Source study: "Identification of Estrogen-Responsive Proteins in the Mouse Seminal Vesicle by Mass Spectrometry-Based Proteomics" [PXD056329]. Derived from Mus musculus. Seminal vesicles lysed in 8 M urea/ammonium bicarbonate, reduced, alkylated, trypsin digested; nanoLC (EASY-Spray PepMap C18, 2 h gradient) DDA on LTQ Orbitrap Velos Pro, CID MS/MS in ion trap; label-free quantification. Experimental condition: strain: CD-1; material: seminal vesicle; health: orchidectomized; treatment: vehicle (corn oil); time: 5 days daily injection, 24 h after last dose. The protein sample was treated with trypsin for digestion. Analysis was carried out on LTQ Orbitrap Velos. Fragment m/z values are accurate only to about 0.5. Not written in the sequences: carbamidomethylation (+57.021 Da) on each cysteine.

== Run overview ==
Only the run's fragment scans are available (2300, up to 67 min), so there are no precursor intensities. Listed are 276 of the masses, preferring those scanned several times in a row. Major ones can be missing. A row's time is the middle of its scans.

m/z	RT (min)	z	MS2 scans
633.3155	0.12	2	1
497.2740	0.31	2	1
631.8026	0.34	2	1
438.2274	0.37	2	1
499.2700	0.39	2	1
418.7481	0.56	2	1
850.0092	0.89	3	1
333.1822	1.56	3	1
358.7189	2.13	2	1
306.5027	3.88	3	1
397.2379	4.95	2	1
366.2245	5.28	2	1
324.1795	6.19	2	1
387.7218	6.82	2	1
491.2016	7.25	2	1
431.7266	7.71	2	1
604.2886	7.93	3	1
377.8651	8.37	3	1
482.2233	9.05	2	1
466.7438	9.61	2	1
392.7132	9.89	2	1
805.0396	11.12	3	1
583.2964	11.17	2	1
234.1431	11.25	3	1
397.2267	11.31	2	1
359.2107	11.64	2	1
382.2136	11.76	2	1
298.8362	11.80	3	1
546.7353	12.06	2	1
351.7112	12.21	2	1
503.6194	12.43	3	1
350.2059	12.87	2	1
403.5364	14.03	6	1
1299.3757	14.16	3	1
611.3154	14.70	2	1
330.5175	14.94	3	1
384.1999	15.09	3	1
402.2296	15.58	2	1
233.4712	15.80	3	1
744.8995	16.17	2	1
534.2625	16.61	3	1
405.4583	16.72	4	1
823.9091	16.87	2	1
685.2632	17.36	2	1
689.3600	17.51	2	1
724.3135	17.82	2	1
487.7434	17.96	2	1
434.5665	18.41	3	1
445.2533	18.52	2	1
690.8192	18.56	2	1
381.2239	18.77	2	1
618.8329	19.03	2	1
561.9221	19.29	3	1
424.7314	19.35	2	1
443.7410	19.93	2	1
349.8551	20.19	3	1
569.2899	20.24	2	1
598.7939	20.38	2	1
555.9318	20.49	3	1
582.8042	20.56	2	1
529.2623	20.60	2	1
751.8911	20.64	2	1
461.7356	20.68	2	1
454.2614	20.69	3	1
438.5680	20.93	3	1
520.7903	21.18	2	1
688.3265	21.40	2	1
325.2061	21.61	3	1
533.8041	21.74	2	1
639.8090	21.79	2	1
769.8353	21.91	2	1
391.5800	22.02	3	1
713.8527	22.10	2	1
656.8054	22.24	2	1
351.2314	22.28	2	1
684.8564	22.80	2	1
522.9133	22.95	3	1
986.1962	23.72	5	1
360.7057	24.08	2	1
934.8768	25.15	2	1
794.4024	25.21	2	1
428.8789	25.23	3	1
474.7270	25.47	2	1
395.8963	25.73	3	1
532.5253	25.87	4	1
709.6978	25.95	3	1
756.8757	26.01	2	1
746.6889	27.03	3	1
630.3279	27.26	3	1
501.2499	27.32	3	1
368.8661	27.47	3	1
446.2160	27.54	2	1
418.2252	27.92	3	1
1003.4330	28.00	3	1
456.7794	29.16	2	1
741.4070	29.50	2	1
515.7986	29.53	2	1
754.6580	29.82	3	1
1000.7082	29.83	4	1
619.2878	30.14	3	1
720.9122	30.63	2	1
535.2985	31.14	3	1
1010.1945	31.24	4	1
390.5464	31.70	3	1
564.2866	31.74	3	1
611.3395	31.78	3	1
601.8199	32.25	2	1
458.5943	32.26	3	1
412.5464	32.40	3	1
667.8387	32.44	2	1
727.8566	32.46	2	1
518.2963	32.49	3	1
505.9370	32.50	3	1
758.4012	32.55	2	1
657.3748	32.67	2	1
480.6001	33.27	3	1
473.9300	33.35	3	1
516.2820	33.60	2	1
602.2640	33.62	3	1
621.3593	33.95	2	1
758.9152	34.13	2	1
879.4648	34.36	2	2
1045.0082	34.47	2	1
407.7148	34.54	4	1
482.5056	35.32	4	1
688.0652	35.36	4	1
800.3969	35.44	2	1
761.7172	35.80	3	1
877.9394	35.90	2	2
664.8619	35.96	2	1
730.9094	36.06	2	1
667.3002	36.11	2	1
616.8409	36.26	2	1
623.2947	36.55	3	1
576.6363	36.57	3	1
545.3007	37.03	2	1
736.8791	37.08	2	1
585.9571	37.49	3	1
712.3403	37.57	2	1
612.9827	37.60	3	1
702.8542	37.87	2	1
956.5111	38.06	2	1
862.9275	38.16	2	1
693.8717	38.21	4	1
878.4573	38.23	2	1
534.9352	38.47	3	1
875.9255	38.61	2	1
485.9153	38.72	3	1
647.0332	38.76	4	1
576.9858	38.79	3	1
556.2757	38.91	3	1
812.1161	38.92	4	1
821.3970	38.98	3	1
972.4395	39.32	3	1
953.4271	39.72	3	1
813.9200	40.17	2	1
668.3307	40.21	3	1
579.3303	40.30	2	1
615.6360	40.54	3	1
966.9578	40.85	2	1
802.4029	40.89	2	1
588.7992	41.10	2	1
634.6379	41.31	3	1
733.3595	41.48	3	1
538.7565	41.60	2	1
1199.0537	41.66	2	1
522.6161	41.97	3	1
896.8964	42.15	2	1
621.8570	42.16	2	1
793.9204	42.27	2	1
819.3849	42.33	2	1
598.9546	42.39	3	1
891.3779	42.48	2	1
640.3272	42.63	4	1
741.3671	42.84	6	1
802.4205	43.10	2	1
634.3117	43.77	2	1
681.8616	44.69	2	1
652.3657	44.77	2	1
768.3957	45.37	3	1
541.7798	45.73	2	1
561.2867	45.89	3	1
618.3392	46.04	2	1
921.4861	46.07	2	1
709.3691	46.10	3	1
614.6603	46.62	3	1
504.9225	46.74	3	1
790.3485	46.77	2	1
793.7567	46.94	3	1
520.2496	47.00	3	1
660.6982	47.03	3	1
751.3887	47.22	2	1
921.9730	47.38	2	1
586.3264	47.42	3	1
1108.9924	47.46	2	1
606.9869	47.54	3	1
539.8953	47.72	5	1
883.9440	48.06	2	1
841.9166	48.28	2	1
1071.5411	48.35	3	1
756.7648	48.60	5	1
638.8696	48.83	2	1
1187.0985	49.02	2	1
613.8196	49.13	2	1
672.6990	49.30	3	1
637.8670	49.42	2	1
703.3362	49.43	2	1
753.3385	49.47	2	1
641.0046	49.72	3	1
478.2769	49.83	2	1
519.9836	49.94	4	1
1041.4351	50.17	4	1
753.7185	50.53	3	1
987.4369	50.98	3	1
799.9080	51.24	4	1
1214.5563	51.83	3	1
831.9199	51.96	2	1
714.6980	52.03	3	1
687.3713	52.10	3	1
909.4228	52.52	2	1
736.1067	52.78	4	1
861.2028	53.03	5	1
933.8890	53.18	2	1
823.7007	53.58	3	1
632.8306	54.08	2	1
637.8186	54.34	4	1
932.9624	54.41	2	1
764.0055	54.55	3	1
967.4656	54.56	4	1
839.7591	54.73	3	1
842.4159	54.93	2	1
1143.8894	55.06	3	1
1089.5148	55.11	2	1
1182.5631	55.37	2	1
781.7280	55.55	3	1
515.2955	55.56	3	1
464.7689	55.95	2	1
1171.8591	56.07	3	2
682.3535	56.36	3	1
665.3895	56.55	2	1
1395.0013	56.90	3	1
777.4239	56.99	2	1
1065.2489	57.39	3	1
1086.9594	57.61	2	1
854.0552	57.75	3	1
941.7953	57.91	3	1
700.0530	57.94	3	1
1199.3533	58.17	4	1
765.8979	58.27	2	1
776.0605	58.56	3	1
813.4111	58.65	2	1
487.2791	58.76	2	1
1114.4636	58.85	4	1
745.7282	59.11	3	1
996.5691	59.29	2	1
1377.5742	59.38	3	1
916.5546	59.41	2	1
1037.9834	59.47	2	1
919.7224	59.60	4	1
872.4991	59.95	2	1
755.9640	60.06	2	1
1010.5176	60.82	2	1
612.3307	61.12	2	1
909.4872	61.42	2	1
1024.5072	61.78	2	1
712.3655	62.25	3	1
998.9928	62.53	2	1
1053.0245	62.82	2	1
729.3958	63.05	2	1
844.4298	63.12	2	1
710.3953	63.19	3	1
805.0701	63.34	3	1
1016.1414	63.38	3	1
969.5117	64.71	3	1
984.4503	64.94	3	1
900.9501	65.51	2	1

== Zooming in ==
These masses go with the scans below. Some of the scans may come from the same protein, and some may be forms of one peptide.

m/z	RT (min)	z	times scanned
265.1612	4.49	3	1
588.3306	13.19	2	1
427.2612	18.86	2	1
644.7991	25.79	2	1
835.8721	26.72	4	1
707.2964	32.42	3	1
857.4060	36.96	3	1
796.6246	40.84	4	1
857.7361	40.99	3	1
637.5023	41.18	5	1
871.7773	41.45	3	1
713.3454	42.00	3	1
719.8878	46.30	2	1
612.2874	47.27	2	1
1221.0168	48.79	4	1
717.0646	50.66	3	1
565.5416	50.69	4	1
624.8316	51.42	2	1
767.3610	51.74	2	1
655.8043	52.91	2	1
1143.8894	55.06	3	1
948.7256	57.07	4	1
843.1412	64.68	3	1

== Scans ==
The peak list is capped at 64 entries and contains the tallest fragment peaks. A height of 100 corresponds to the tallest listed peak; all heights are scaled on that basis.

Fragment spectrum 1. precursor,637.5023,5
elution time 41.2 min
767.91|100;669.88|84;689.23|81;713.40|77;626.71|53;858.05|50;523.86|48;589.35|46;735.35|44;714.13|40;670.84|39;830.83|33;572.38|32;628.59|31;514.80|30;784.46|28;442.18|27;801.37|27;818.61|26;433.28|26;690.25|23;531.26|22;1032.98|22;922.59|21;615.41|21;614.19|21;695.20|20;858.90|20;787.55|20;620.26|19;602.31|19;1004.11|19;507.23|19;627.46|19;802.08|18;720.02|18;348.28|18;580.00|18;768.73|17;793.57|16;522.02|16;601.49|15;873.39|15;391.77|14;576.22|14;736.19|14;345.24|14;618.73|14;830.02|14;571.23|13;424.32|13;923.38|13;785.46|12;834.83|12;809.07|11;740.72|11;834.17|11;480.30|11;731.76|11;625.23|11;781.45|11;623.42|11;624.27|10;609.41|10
Assigned peaks: {"531.26": "y4", "602.31": "y5", "689.23": "y6", "784.46": "y13++", "858.05": "y14++", "572.38": "y14+++", "922.59": "y15++", "1004.11": "y16++", "669.88": "y16+++", "713.40": "y17+++", "767.91": "y18+++", "830.83": "y20+++", "695.20": "b7", "348.28": "b7++", "391.77": "b8++", "442.18": "b9++", "523.86": "b10++", "589.35": "b11++", "735.35": "b13++", "809.07": "b14++", "873.39": "b15++ or y22+++", "1032.98": "b17++ or y26+++", "690.25": "y6 iso1"}
Best hit: SHRDAGASTYMYEFEYRPSFVSAMRPK
Posterior probability: 99%
Source protein: Carboxylesterase 1D (Ces1d, Q8VCT4)

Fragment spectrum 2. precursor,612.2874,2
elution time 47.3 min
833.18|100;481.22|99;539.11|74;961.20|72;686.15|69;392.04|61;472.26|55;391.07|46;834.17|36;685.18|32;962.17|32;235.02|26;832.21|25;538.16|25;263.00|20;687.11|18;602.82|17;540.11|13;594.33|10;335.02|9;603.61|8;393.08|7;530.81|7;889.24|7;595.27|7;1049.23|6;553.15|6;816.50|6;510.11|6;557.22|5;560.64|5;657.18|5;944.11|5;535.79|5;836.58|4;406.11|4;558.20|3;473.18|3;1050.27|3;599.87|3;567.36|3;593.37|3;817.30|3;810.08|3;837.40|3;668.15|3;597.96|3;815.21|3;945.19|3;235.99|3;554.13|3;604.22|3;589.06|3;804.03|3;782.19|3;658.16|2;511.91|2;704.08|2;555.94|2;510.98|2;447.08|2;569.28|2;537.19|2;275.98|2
Assigned peaks: {"335.02": "y2", "392.04": "y3", "539.11": "y4", "686.15": "y5", "833.18": "y6", "961.20": "y7", "481.22": "y7++", "263.00": "b2", "391.07": "b3", "538.16": "b4", "685.18": "b5", "832.21": "b6", "889.24": "b7", "1049.23": "b8", "235.02": "a2", "510.11": "a4", "657.18": "a5", "602.82": "parent-H2O++", "393.08": "y3 iso1", "540.11": "y4 iso1", "687.11": "y5 iso1", "834.17": "y6 iso1", "962.17": "y7 iso1", "1050.27": "b8 iso1"}
Best hit: YVQFFFGCR
Posterior probability: 99%
Source protein: Sulfhydryl oxidase 1 (Qsox1, Q8BND5)

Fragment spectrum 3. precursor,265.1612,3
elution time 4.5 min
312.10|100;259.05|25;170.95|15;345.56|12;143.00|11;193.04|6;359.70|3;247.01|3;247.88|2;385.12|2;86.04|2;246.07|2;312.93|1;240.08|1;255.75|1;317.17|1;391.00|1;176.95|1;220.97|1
Assigned peaks: {"385.12": "y3", "193.04": "y3++", "312.10": "y5++", "170.95": "b2", "359.70": "y6-H2O++", "143.00": "a2"}
Best hit: GLTHPIR
Posterior probability: 70%
Could also be: anything else, 30%
Source protein: Glutathione S-transferase Mu 1 (Gstm1, P10649), if the peptide is right

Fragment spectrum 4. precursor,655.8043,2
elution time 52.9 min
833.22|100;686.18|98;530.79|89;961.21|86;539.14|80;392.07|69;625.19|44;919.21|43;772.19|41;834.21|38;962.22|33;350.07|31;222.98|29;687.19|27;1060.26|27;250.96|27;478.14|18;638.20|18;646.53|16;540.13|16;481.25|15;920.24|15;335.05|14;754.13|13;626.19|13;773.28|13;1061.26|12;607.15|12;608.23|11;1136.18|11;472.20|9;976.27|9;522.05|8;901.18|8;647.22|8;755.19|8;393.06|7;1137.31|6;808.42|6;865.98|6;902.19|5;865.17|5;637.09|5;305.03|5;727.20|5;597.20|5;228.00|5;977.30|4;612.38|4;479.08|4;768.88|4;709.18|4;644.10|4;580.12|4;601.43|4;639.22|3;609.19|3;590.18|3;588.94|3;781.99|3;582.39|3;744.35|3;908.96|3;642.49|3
Against scan 2, the neutral mass is about 87.03 Da heavier. Recurring here: scan 2's y2, y3, y4, y5, y6, y7 and y7++. Moved by the same mass: scan 2's b2 to 350.07 (b3 here), b3 to 478.14 (b4 here), b4 to 625.19 (b5 here), b5 to 772.19 (b6 here), b6 to 919.21 (b7 here).
Assigned peaks: {"335.05": "y2", "392.07": "y3", "539.14": "y4", "686.18": "y5", "833.22": "y6", "961.21": "y7", "481.25": "y7++", "1060.26": "y8", "530.79": "y8++", "612.38": "y9++", "250.96": "b2", "350.07": "b3", "478.14": "b4", "625.19": "b5", "772.19": "b6", "919.21": "b7", "976.27": "b8", "522.05": "y4-NH3", "607.15": "b5-H2O", "222.98": "a2", "597.20": "a5", "744.35": "a6", "646.53": "parent-H2O++", "393.06": "y3 iso1", "479.08": "b4 iso1", "540.13": "y4 iso1", "626.19": "b5 iso1", "687.19": "y5 iso1", "773.28": "b6 iso1", "834.21": "y6 iso1", "920.24": "b7 iso1", "962.22": "y7 iso1", "977.30": "b8 iso1", "1061.26": "y8 iso1"}
Best hit: SYVQFFFGCR
Posterior probability: 99%
Source protein: Sulfhydryl oxidase 1 (Qsox1, Q8BND5)

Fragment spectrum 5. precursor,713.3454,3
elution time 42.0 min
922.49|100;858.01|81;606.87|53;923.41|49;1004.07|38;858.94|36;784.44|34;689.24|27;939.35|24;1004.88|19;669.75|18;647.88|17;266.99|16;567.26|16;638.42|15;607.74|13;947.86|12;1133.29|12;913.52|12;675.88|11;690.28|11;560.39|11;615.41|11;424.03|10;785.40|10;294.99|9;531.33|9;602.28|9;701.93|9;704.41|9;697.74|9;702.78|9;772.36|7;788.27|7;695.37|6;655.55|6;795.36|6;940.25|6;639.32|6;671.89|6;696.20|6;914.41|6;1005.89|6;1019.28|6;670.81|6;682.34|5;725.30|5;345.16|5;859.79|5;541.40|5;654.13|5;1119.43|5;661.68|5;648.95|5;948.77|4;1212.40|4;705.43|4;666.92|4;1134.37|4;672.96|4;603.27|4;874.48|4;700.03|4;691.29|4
Compared with scan 1, the neutral mass is about 1045.46 Da lighter. The peaks in common include that scan's y4, y6, y13++, y14++, y15++, y16++ and y16+++.
Assigned peaks: {"531.33": "y4", "689.24": "y6", "345.16": "y6++", "788.27": "y7", "1119.43": "y10", "560.39": "y10++", "638.42": "y11++", "784.44": "y13++", "858.01": "y14++", "922.49": "y15++", "615.41": "y15+++", "1004.07": "y16++", "669.75": "y16+++", "294.99": "b2", "424.03": "b3", "1019.28": "b7", "675.88": "b10++", "725.30": "b11++", "947.86": "b15++", "913.52": "y15-H2O++", "682.34": "b5-H2O", "795.36": "b13-H2O++", "266.99": "a2", "602.28": "y5 or b9++", "690.28": "y6 iso1"}
Best hit: MYEFEYRPSFVSAMRPK
Posterior probability: 99%
Source protein: Carboxylesterase 1D (Ces1d, Q8VCT4)

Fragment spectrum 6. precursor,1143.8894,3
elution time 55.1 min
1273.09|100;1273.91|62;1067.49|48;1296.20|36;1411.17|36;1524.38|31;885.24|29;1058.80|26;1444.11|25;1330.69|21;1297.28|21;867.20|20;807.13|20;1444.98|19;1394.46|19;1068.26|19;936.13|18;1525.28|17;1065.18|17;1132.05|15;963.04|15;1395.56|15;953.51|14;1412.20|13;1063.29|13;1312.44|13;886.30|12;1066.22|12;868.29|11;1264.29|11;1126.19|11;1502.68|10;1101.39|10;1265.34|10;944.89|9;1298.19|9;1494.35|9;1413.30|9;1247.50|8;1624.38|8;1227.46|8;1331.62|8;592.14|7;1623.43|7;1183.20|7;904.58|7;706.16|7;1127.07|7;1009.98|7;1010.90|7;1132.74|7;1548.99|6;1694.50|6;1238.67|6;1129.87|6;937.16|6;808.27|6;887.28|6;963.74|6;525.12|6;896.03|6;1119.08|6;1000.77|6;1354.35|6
Assigned peaks: {"592.14": "y5", "807.13": "y7", "936.13": "y8", "1065.18": "y9", "1296.20": "y11", "1411.17": "y12", "1524.38": "y13", "1623.43": "y14", "1694.50": "y15", "1273.09": "y22++", "1330.69": "y23++", "1394.46": "y24++", "1444.11": "y25++", "963.04": "y25+++", "1063.29": "y28+++", "885.24": "b8", "1227.46": "b10", "953.51": "b17++", "1009.98": "b18++", "1067.49": "b19++", "1183.20": "b21++", "1247.50": "b22++", "1312.44": "b23++", "525.12": "b5-H2O", "867.20": "b8-H2O", "1000.77": "b18-H2O++", "944.89": "b17-NH3++ or b17-H2O++", "1058.80": "b19-NH3++ or b19-H2O++", "808.27": "y7 iso1", "886.30": "b8 iso1", "937.16": "y8 iso1", "1066.22": "y9 iso1", "1297.28": "y11 iso1", "1412.20": "y12 iso1", "1525.28": "y13 iso1", "1624.38": "y14 iso1"}
Best hit: ELANDVKDWRPALNLAVLDCAEETNSAVCR
Posterior probability: 99%
Source protein: Sulfhydryl oxidase 1 (Qsox1, Q8BND5)

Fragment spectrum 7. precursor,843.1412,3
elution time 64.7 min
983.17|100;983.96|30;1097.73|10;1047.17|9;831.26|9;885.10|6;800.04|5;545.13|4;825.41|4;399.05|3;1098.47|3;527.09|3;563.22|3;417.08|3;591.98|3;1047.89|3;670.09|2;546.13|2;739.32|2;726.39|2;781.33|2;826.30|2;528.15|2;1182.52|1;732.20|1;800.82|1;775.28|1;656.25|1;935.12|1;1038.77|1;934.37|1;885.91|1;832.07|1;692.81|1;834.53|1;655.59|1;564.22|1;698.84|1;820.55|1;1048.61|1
Assigned peaks: {"591.98": "y11++", "670.09": "y13++", "885.10": "y17++", "983.17": "y19++", "1047.17": "y20++", "1097.73": "y21++", "563.22": "b5", "831.26": "b16++", "527.09": "y5-H2O", "417.08": "b4-H2O", "564.22": "b5 iso1"}
Best hit: EGFTQPVAVFLGVPFAKPPLGSLR
Posterior probability: 99%
Source protein: Carboxylesterase 1D (Ces1d, Q8VCT4) (or a close relative)

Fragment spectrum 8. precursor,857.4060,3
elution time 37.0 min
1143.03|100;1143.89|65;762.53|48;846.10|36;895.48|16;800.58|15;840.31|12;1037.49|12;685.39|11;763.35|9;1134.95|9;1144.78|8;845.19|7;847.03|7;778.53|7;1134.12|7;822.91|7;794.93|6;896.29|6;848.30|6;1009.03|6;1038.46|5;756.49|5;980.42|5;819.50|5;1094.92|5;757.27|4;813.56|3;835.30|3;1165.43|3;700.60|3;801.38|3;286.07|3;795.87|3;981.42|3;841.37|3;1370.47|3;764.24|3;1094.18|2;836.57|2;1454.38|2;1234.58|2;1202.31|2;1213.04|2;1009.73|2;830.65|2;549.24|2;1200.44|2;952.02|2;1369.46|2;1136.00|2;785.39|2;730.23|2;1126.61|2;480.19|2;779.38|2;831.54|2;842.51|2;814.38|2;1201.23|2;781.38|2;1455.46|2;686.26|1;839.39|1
Assigned peaks: {"685.39": "y11++", "778.53": "y12++", "895.48": "y14++", "1009.03": "y17++", "1143.03": "y20++", "762.53": "y20+++", "800.58": "y21+++", "819.50": "y22+++", "286.07": "b3", "1134.12": "y20-H2O++", "1134.95": "y20-NH3++"}
Best hit: NGNPNGGGLPHWPEYDQKEGYLK
Posterior probability: 99%
Source protein: Carboxylesterase 1D (Ces1d, Q8VCT4)

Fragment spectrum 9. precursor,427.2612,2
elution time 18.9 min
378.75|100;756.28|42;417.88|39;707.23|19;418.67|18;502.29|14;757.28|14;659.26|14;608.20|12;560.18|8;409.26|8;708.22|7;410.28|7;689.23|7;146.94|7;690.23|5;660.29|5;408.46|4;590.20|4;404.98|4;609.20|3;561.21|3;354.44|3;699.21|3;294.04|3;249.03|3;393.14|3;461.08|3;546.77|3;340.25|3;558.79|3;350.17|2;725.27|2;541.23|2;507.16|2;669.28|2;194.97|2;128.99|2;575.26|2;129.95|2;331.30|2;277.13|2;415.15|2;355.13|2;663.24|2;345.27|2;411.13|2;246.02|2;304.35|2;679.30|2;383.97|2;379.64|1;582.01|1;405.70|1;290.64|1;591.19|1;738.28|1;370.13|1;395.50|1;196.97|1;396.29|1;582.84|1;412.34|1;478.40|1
Assigned peaks: {"146.94": "y1", "461.08": "y4", "560.18": "y5", "659.26": "y6", "756.28": "y7", "378.75": "y7++", "194.97": "b2", "294.04": "b3", "393.14": "b4", "507.16": "b5", "608.20": "b6", "707.23": "b7", "128.99": "y1-H2O", "590.20": "b6-H2O", "689.23": "b7-H2O", "417.88": "parent-H2O++", "561.21": "y5 iso1", "609.20": "b6 iso1", "660.29": "y6 iso1", "708.22": "b7 iso1", "757.28": "y7 iso1"}
Best hit: PPVVNTVK
Posterior probability: 99%
Source protein: Carboxylesterase 1D (Ces1d, Q8VCT4)

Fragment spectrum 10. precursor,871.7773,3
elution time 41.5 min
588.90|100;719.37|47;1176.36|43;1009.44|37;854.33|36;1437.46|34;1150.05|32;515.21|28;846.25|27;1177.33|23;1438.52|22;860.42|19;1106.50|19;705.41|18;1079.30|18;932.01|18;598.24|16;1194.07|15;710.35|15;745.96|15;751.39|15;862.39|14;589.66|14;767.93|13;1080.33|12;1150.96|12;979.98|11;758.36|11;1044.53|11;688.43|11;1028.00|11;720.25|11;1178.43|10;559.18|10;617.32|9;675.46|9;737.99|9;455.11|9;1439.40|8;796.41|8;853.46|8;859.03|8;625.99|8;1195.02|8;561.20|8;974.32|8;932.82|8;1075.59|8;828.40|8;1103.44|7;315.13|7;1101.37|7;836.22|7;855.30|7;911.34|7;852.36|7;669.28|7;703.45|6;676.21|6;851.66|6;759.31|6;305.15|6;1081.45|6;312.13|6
Assigned peaks: {"315.13": "y3", "751.39": "y7", "911.34": "y8", "1079.30": "y10", "1176.36": "y11", "588.90": "y11++", "979.98": "y17++", "1044.53": "y18++", "1101.37": "y19++", "1194.07": "y21++", "796.41": "y21+++", "625.99": "b11++", "1437.46": "b12", "719.37": "b12++", "767.93": "b13++", "851.66": "b15++", "932.01": "b16++", "1150.05": "b20++", "617.32": "b11-H2O++", "710.35": "b12-H2O++", "1080.33": "y10 iso1", "1177.33": "y11 iso1", "1438.52": "b12 iso1"}
Best hit: LIDALESHRDTWPPACPPLEPAK
Posterior probability: 99%
Source protein: Sulfhydryl oxidase 1 (Qsox1, Q8BND5)

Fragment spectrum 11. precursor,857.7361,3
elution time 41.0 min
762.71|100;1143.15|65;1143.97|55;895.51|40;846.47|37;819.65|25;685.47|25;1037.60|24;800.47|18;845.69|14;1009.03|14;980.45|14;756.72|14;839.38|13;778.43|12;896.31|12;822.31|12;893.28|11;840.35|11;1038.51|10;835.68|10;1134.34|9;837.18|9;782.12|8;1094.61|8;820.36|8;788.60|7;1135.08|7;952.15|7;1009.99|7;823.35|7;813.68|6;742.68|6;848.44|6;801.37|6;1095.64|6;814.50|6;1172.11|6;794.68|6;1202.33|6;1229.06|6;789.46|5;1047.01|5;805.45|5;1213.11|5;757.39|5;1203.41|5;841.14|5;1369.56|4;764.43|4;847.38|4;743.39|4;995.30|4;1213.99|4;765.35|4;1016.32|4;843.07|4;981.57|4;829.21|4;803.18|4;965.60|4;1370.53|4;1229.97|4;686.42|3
Relative to scan 8, the neutral mass is about 0.99 Da heavier. The peaks in common include that scan's y11++, y12++, y14++, y17++, y20++, y20+++, y21+++ and y22+++.
Assigned peaks: {"1369.56": "y11", "685.47": "y11++", "778.43": "y12++", "846.47": "y13++", "895.51": "y14++", "1009.03": "y17++", "1094.61": "y19++", "1143.15": "y20++", "762.71": "y20+++", "800.47": "y21+++", "819.65": "y22+++", "782.12": "b9", "1016.32": "b11", "1202.33": "b12", "1213.11": "b22++", "980.45": "y8 or y16++", "1037.60": "y18++ or b19-H2O++", "1203.41": "b12 iso1", "1370.53": "y11 iso1"}
Best hit: N(+0.98)GNPNGGGLPHWPEYDQKEGYLK
Posterior probability: 50%
Could also be: NGN(+0.98)PNGGGLPHWPEYDQKEGYLK, 25%; NGNPN(+0.98)GGGLPHWPEYDQKEGYLK, 20%
Source protein: Carboxylesterase 1D (Ces1d, Q8VCT4)

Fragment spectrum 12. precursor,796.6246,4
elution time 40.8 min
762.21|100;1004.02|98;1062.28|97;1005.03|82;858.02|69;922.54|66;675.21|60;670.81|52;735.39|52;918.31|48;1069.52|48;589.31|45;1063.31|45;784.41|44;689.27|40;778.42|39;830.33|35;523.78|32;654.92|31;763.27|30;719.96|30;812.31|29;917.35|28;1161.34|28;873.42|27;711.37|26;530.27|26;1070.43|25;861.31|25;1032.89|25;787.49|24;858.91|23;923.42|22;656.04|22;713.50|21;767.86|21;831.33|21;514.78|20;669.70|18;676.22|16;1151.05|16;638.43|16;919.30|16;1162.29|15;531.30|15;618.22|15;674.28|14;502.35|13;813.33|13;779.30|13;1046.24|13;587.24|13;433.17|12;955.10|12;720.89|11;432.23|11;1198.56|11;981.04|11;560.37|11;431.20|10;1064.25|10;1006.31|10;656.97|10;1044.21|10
The same neutral mass as scan 1, in a different charge state and at about the same time. Recurring here: scan 1's b13++, y6, y13++, y14++, y15++, y16++, y17+++ and y18+++.
Assigned peaks: {"689.27": "y6", "560.37": "y10++", "638.43": "y11++", "719.96": "y12++", "784.41": "y13++", "858.02": "y14++", "922.54": "y15++", "1004.02": "y16++", "1069.52": "y17++", "713.50": "y17+++", "1151.05": "y18++", "767.86": "y18+++", "589.31": "b11++", "670.81": "b12++", "735.39": "b13++", "955.10": "b16++", "1198.56": "b20++", "873.42": "b15++ or y22+++", "1032.89": "b17++ or y26+++"}
Best hit: SHRDAGASTYMYEFEYRPSFVSAMRPK
Posterior probability: 99%
Source protein: Carboxylesterase 1D (Ces1d, Q8VCT4)

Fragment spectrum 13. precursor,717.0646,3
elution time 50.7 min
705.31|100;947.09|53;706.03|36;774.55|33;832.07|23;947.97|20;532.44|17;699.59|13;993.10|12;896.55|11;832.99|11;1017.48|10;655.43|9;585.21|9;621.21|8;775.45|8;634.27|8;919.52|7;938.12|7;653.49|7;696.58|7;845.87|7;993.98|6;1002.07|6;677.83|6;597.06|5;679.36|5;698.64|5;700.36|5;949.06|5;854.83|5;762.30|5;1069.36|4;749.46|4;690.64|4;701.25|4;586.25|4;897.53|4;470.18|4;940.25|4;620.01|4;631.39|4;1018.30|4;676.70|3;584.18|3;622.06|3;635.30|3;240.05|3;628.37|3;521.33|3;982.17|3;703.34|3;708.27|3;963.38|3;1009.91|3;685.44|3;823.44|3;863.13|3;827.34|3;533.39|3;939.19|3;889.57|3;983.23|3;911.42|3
Assigned peaks: {"521.33": "y4", "634.27": "y5", "532.44": "y9++", "597.06": "y10++", "653.49": "y11++", "774.55": "y13++", "832.07": "y14++", "896.55": "y15++", "947.09": "y16++", "827.34": "b7-NH3", "993.10": "b17-H2O++", "585.21": "b5-NH3 or b10-H2O++", "635.30": "y5 iso1"}
Best hit: QKTEDELLETSLKLNLFK
Posterior probability: 99%
Source protein: Carboxylesterase 1D (Ces1d, Q8VCT4)

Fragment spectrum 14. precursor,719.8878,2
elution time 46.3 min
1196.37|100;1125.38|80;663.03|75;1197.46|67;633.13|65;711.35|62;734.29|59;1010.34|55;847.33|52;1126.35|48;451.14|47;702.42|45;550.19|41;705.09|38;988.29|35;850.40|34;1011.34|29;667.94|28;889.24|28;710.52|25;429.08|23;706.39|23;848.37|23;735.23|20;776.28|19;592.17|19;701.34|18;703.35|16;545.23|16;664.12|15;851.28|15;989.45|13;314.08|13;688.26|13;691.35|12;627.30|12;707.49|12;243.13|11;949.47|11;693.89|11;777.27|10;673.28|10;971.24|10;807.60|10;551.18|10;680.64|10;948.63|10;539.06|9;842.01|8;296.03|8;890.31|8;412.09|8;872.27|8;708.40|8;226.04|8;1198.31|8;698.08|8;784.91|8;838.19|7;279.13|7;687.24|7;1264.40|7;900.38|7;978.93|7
Assigned peaks: {"451.14": "y3", "550.19": "y4", "734.29": "y6", "847.33": "y7", "1010.34": "y8", "1125.38": "y9", "1196.37": "y10", "243.13": "b2", "314.08": "b3", "429.08": "b4", "592.17": "b5", "705.09": "b6", "776.28": "b7", "889.24": "b8", "988.29": "b9", "1264.40": "b11", "226.04": "b2-NH3", "296.03": "b3-H2O", "412.09": "b4-NH3", "687.24": "b6-H2O", "688.26": "b6-NH3", "872.27": "b8-NH3", "971.24": "b9-NH3", "663.03": "y5 or y11++", "710.52": "parent-H2O++", "551.18": "y4 iso1", "735.23": "y6 iso1", "777.27": "b7 iso1", "848.37": "y7 iso1", "890.31": "b8 iso1", "989.45": "b9 iso1", "1011.34": "y8 iso1", "1126.35": "y9 iso1", "1197.46": "y10 iso1"}
Best hit: NKADYLALVFER
Posterior probability: 99%
Source protein: Sulfhydryl oxidase 1 (Qsox1, Q8BND5)

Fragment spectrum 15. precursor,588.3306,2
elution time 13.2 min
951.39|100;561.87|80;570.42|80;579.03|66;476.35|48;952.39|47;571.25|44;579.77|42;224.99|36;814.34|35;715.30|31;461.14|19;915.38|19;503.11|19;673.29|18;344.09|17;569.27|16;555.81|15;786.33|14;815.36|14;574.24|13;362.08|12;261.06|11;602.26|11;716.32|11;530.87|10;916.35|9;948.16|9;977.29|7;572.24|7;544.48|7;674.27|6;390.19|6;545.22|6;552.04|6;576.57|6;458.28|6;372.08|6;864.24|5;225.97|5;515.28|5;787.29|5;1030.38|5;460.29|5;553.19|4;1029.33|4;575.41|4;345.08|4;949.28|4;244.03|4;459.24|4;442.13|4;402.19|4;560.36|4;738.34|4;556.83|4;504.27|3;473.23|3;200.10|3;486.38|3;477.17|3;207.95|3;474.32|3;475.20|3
Assigned peaks: {"261.06": "y2", "390.19": "y3", "503.11": "y4", "602.26": "y5", "715.30": "y6", "814.34": "y7", "951.39": "y8", "476.35": "y8++", "224.99": "b2", "362.08": "b3", "461.14": "b4", "574.24": "b5", "673.29": "b6", "786.33": "b7", "915.38": "b8", "1029.33": "b9", "244.03": "y2-NH3", "372.08": "y3-H2O", "344.09": "b3-H2O", "579.03": "parent-H2O++", "504.27": "y4 iso1", "575.41": "b5 iso1", "674.27": "b6 iso1", "716.32": "y6 iso1", "787.29": "b7 iso1", "815.36": "y7 iso1", "916.35": "b8 iso1", "952.39": "y8 iso1"}
Best hit: SHHVLVIENK
Posterior probability: 99%
Source protein: Lysosomal alpha-mannosidase (Man2b1, O09159)

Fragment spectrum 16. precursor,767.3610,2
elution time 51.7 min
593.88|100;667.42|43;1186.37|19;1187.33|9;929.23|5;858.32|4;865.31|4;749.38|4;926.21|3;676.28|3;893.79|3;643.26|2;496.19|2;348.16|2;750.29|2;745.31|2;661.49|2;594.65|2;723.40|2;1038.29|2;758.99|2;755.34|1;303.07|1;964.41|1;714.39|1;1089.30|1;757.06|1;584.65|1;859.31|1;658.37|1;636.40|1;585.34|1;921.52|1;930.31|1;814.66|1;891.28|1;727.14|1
Assigned peaks: {"496.19": "y4", "643.26": "y5", "858.32": "y8", "1186.37": "y11", "593.88": "y11++", "667.42": "y12++", "348.16": "b3", "676.28": "b6", "745.31": "b7-H2O", "859.31": "y8 iso1", "1187.33": "y11 iso1"}
Best hit: SLFPCASGAFSSFR
Posterior probability: 99%
Source protein: Galectin-3-binding protein (Lgals3bp, Q07797)

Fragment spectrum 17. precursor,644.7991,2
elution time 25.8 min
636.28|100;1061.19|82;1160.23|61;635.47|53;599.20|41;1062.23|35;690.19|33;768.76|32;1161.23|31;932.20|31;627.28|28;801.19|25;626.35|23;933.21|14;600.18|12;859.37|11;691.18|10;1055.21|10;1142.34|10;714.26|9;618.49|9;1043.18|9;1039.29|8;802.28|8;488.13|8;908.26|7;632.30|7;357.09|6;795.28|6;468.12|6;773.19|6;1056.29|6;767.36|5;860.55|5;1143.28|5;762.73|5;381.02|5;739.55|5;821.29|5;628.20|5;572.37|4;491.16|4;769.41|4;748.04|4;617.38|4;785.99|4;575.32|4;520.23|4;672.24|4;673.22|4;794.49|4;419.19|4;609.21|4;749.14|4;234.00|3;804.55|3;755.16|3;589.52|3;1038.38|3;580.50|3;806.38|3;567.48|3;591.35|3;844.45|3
Assigned peaks: {"234.00": "y2", "381.02": "y3", "801.19": "y7", "932.20": "y8", "357.09": "b3", "488.13": "b4", "908.26": "b8", "1055.21": "b9", "1142.34": "b10", "1043.18": "y9-NH3", "1038.38": "b9-NH3", "635.47": "parent-H2O++", "802.28": "y7 iso1", "933.21": "y8 iso1", "1056.29": "b9 iso1", "1143.28": "b10 iso1"}
Best hit: LDQMFSDAFSK
Posterior probability: 99%
Source protein: Tubulin epsilon chain (Tube1, Q9D6T1)

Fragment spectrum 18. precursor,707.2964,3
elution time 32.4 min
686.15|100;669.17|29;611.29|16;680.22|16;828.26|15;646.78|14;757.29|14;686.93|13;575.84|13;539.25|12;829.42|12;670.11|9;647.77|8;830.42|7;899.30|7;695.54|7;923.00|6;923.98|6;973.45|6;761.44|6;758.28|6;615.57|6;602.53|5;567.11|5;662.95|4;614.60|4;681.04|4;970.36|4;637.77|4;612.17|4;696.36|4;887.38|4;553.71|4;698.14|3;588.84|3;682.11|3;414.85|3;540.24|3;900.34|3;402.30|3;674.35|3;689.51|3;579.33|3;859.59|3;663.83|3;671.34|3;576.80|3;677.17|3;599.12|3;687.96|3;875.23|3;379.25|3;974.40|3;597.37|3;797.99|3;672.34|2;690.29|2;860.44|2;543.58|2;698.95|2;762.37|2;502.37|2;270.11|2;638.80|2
Assigned peaks: {"539.25": "y4", "757.29": "y6", "828.26": "y7", "899.30": "y8", "970.36": "y9", "887.38": "y15++", "669.17": "y17+++", "599.12": "b5", "875.23": "b7", "575.84": "b9++", "611.29": "b10++", "646.78": "b11++", "540.24": "y4 iso1", "758.28": "y6 iso1", "900.34": "y8 iso1"}
Best hit: DCADHFEQM(+15.99)AAASMHQVR
Posterior probability: 99%
Source protein: Sulfhydryl oxidase 1 (Qsox1, Q8BND5)

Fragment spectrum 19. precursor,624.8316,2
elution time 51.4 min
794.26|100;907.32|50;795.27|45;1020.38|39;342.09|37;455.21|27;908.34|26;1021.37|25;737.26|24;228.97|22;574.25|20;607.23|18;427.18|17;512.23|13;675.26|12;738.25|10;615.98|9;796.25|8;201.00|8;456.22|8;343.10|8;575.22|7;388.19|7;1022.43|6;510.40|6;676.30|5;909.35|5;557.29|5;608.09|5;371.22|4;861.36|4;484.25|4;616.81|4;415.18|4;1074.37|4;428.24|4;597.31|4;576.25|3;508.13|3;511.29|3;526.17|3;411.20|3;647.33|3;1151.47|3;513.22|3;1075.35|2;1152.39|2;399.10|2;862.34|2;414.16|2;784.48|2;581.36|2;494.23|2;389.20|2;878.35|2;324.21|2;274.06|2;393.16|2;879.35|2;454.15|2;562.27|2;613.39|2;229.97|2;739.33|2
Assigned peaks: {"274.06": "y2", "388.19": "y3", "574.25": "y4", "737.26": "y5", "794.26": "y6", "907.32": "y7", "1020.38": "y8", "1151.47": "y9", "228.97": "b2", "342.09": "b3", "455.21": "b4", "512.23": "b5", "675.26": "b6", "861.36": "b7", "1074.37": "b9", "557.29": "y4-NH3", "494.23": "b5-H2O", "201.00": "a2", "427.18": "a4", "484.25": "a5", "647.33": "a6", "615.98": "parent-H2O++", "389.20": "y3 iso1", "456.22": "b4 iso1", "513.22": "b5 iso1", "575.22": "y4 iso1", "676.30": "b6 iso1", "738.25": "y5 iso1", "795.27": "y6 iso1", "862.34": "b7 iso1", "908.34": "y7 iso1", "1021.37": "y8 iso1", "1075.35": "b9 iso1", "1152.39": "y9 iso1"}
Best hit: PMILGYWNVR
Posterior probability: 99%
Source protein: Glutathione S-transferase Mu 1 (Gstm1, P10649)

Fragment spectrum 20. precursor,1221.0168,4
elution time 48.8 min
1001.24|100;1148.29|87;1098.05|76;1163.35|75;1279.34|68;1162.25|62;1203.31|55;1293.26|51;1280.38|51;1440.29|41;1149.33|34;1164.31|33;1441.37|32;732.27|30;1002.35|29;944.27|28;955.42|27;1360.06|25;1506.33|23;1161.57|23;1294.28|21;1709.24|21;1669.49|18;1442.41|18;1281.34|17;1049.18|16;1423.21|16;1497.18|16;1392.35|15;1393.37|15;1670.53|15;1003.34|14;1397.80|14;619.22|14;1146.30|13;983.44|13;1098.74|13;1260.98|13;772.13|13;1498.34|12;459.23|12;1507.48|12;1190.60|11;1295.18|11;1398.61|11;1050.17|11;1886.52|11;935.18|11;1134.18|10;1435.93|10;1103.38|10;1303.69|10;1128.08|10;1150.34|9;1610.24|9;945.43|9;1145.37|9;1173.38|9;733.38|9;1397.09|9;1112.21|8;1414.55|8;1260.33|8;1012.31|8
Assigned peaks: none made
Best hit: unassigned

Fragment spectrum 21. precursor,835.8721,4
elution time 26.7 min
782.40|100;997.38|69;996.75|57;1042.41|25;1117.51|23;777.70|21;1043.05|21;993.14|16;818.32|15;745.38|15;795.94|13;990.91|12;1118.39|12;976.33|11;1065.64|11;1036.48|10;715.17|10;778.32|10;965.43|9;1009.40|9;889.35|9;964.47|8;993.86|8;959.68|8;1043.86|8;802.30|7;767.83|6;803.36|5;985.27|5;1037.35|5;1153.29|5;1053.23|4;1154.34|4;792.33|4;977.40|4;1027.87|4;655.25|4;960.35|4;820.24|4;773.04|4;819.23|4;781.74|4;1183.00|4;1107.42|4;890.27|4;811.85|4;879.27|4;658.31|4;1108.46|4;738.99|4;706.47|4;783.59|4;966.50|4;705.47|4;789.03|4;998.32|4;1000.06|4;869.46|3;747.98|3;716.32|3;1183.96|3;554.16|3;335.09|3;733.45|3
Assigned peaks: {"658.31": "y6", "715.17": "y7", "802.30": "y8", "889.35": "y9", "976.33": "y10", "965.43": "y19++", "996.75": "y29+++", "1042.41": "y30+++", "1009.40": "b19++", "1117.51": "b21++", "745.38": "b21+++", "1183.00": "b22++", "818.32": "b23+++", "1065.64": "b31+++", "335.09": "b3-H2O", "716.32": "y7 iso1", "890.27": "y9 iso1", "977.40": "y10 iso1"}
Best hit: SKHPSSISSESFHEESSSSSEMSSSGGHFGLK
Posterior probability: 99%
Source protein: Seminal vesicle secretory protein 5 (Svs5, P30933)

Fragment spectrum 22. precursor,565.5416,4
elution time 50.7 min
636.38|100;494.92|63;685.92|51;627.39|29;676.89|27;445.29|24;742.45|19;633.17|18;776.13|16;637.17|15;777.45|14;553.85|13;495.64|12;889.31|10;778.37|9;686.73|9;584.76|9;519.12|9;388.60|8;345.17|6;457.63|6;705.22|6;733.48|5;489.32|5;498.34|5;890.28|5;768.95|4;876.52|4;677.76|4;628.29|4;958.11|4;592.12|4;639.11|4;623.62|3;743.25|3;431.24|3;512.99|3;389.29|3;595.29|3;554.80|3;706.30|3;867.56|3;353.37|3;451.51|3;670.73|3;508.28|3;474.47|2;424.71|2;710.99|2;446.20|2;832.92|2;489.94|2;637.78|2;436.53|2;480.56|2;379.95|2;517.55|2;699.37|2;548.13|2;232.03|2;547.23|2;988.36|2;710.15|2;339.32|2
Against scan 14, this peptide measures about 820.38 Da heavier. The peaks in common include scan 14's b5, b6, b7 and b8.
Assigned peaks: {"345.17": "y3", "508.28": "y4", "595.29": "y5", "636.38": "y10++", "685.92": "y11++", "742.45": "y12++", "519.12": "y13+++", "592.12": "b5", "705.22": "b6", "776.13": "b7", "388.60": "b7++", "889.31": "b8", "445.29": "b8++", "494.92": "b9++", "710.99": "b12++", "832.92": "b14++", "876.52": "b15++", "584.76": "b15+++", "958.11": "b16++", "553.85": "y9-H2O++", "627.39": "y10-H2O++", "633.17": "b11++ or b16-H2O+++", "676.89": "y11-H2O++ or b17+++", "706.30": "b6 iso1", "890.28": "b8 iso1"}
Best hit: NKADYLALVFEREDSYLGR
Posterior probability: 99%
Source protein: Sulfhydryl oxidase 1 (Qsox1, Q8BND5)

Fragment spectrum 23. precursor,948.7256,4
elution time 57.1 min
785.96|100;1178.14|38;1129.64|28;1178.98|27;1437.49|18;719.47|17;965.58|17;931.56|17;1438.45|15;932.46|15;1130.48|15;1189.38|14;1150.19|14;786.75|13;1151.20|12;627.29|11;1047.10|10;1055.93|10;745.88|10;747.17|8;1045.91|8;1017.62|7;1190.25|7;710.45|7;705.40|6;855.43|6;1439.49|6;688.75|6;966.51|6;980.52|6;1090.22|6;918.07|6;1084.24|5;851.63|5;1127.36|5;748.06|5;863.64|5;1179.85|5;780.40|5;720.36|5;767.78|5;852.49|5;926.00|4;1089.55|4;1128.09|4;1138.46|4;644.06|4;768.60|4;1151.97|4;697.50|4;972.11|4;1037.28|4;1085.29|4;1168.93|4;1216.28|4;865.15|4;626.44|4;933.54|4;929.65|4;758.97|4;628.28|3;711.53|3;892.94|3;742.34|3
Against scan 10, this peptide measures about 1178.56 Da heavier. The peaks in common include that scan's b12, b12++ and b16++. Shifted by that mass, divided by the ion's charge: that scan's y11++ to 1178.14 (y21++ here).
Assigned peaks: {"627.29": "y5", "1084.24": "y9", "965.58": "y17++", "1045.91": "y18++", "1129.64": "y20++", "1178.14": "y21++", "785.96": "y21+++", "1437.49": "b12", "719.47": "b12++", "931.56": "b16++", "980.52": "b17++", "1055.93": "b28+++", "747.17": "y13++ or y20-H2O+++", "1150.19": "b20++ or b10", "1189.38": "y31+++ or b21-H2O++", "628.28": "y5 iso1", "1438.45": "b12 iso1"}
Best hit: LIDALESHRDTWPPACPPLEPAKLNDIDGFFTR
Posterior probability: 99%
Source protein: Sulfhydryl oxidase 1 (Qsox1, Q8BND5)

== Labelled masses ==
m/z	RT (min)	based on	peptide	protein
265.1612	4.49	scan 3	GLTHPIR (uncertain)	Gstm1, if the peptide is right
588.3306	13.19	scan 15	SHHVLVIENK	Man2b1
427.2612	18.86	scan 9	PPVVNTVK	Ces1d
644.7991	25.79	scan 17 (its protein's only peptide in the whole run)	LDQMFSDAFSK	Tube1 (rests on one peptide)
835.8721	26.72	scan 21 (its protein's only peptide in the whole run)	SKHPSSISSESFHEESSSSSEMSSSGGHFGLK	Svs5 (rests on one peptide)
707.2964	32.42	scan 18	DCADHFEQM(+15.99)AAASMHQVR	Qsox1
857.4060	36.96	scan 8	NGNPNGGGLPHWPEYDQKEGYLK	Ces1d
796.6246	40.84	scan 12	SHRDAGASTYMYEFEYRPSFVSAMRPK	Ces1d
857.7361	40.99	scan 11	N(+0.98)GNPNGGGLPHWPEYDQKEGYLK (site uncertain)	Ces1d
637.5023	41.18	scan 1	SHRDAGASTYMYEFEYRPSFVSAMRPK	Ces1d
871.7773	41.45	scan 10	LIDALESHRDTWPPACPPLEPAK	Qsox1
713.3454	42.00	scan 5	MYEFEYRPSFVSAMRPK	Ces1d
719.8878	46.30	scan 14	NKADYLALVFER	Qsox1
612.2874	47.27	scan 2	YVQFFFGCR	Qsox1
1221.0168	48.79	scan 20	unknown	-
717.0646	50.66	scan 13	QKTEDELLETSLKLNLFK	Ces1d
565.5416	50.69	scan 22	NKADYLALVFEREDSYLGR	Qsox1
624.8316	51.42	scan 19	PMILGYWNVR	Gstm1
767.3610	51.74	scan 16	SLFPCASGAFSSFR	Lgals3bp
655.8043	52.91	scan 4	SYVQFFFGCR	Qsox1
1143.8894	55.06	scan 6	ELANDVKDWRPALNLAVLDCAEETNSAVCR	Qsox1
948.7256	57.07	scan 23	LIDALESHRDTWPPACPPLEPAKLNDIDGFFTR	Qsox1
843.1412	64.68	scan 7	EGFTQPVAVFLGVPFAKPPLGSLR	Ces1d (or a close relative)

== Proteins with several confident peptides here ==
- Scans 1, 5, 7, 8, 9, 11, 12 and 13: 6 peptides of Carboxylesterase 1D (Ces1d, Q8VCT4). These scans cover residues 23-30, 41-64, 287-304, 434-460 and 504-526 of its 565 residues. 1 of the peptides could also come from a close relative.
- Scans 2, 4, 6, 10, 14, 18, 22 and 23: 8 peptides of Sulfhydryl oxidase 1 (Qsox1, Q8BND5). These scans cover residues 85-114, 153-204 and 444-471 of its 748 residues.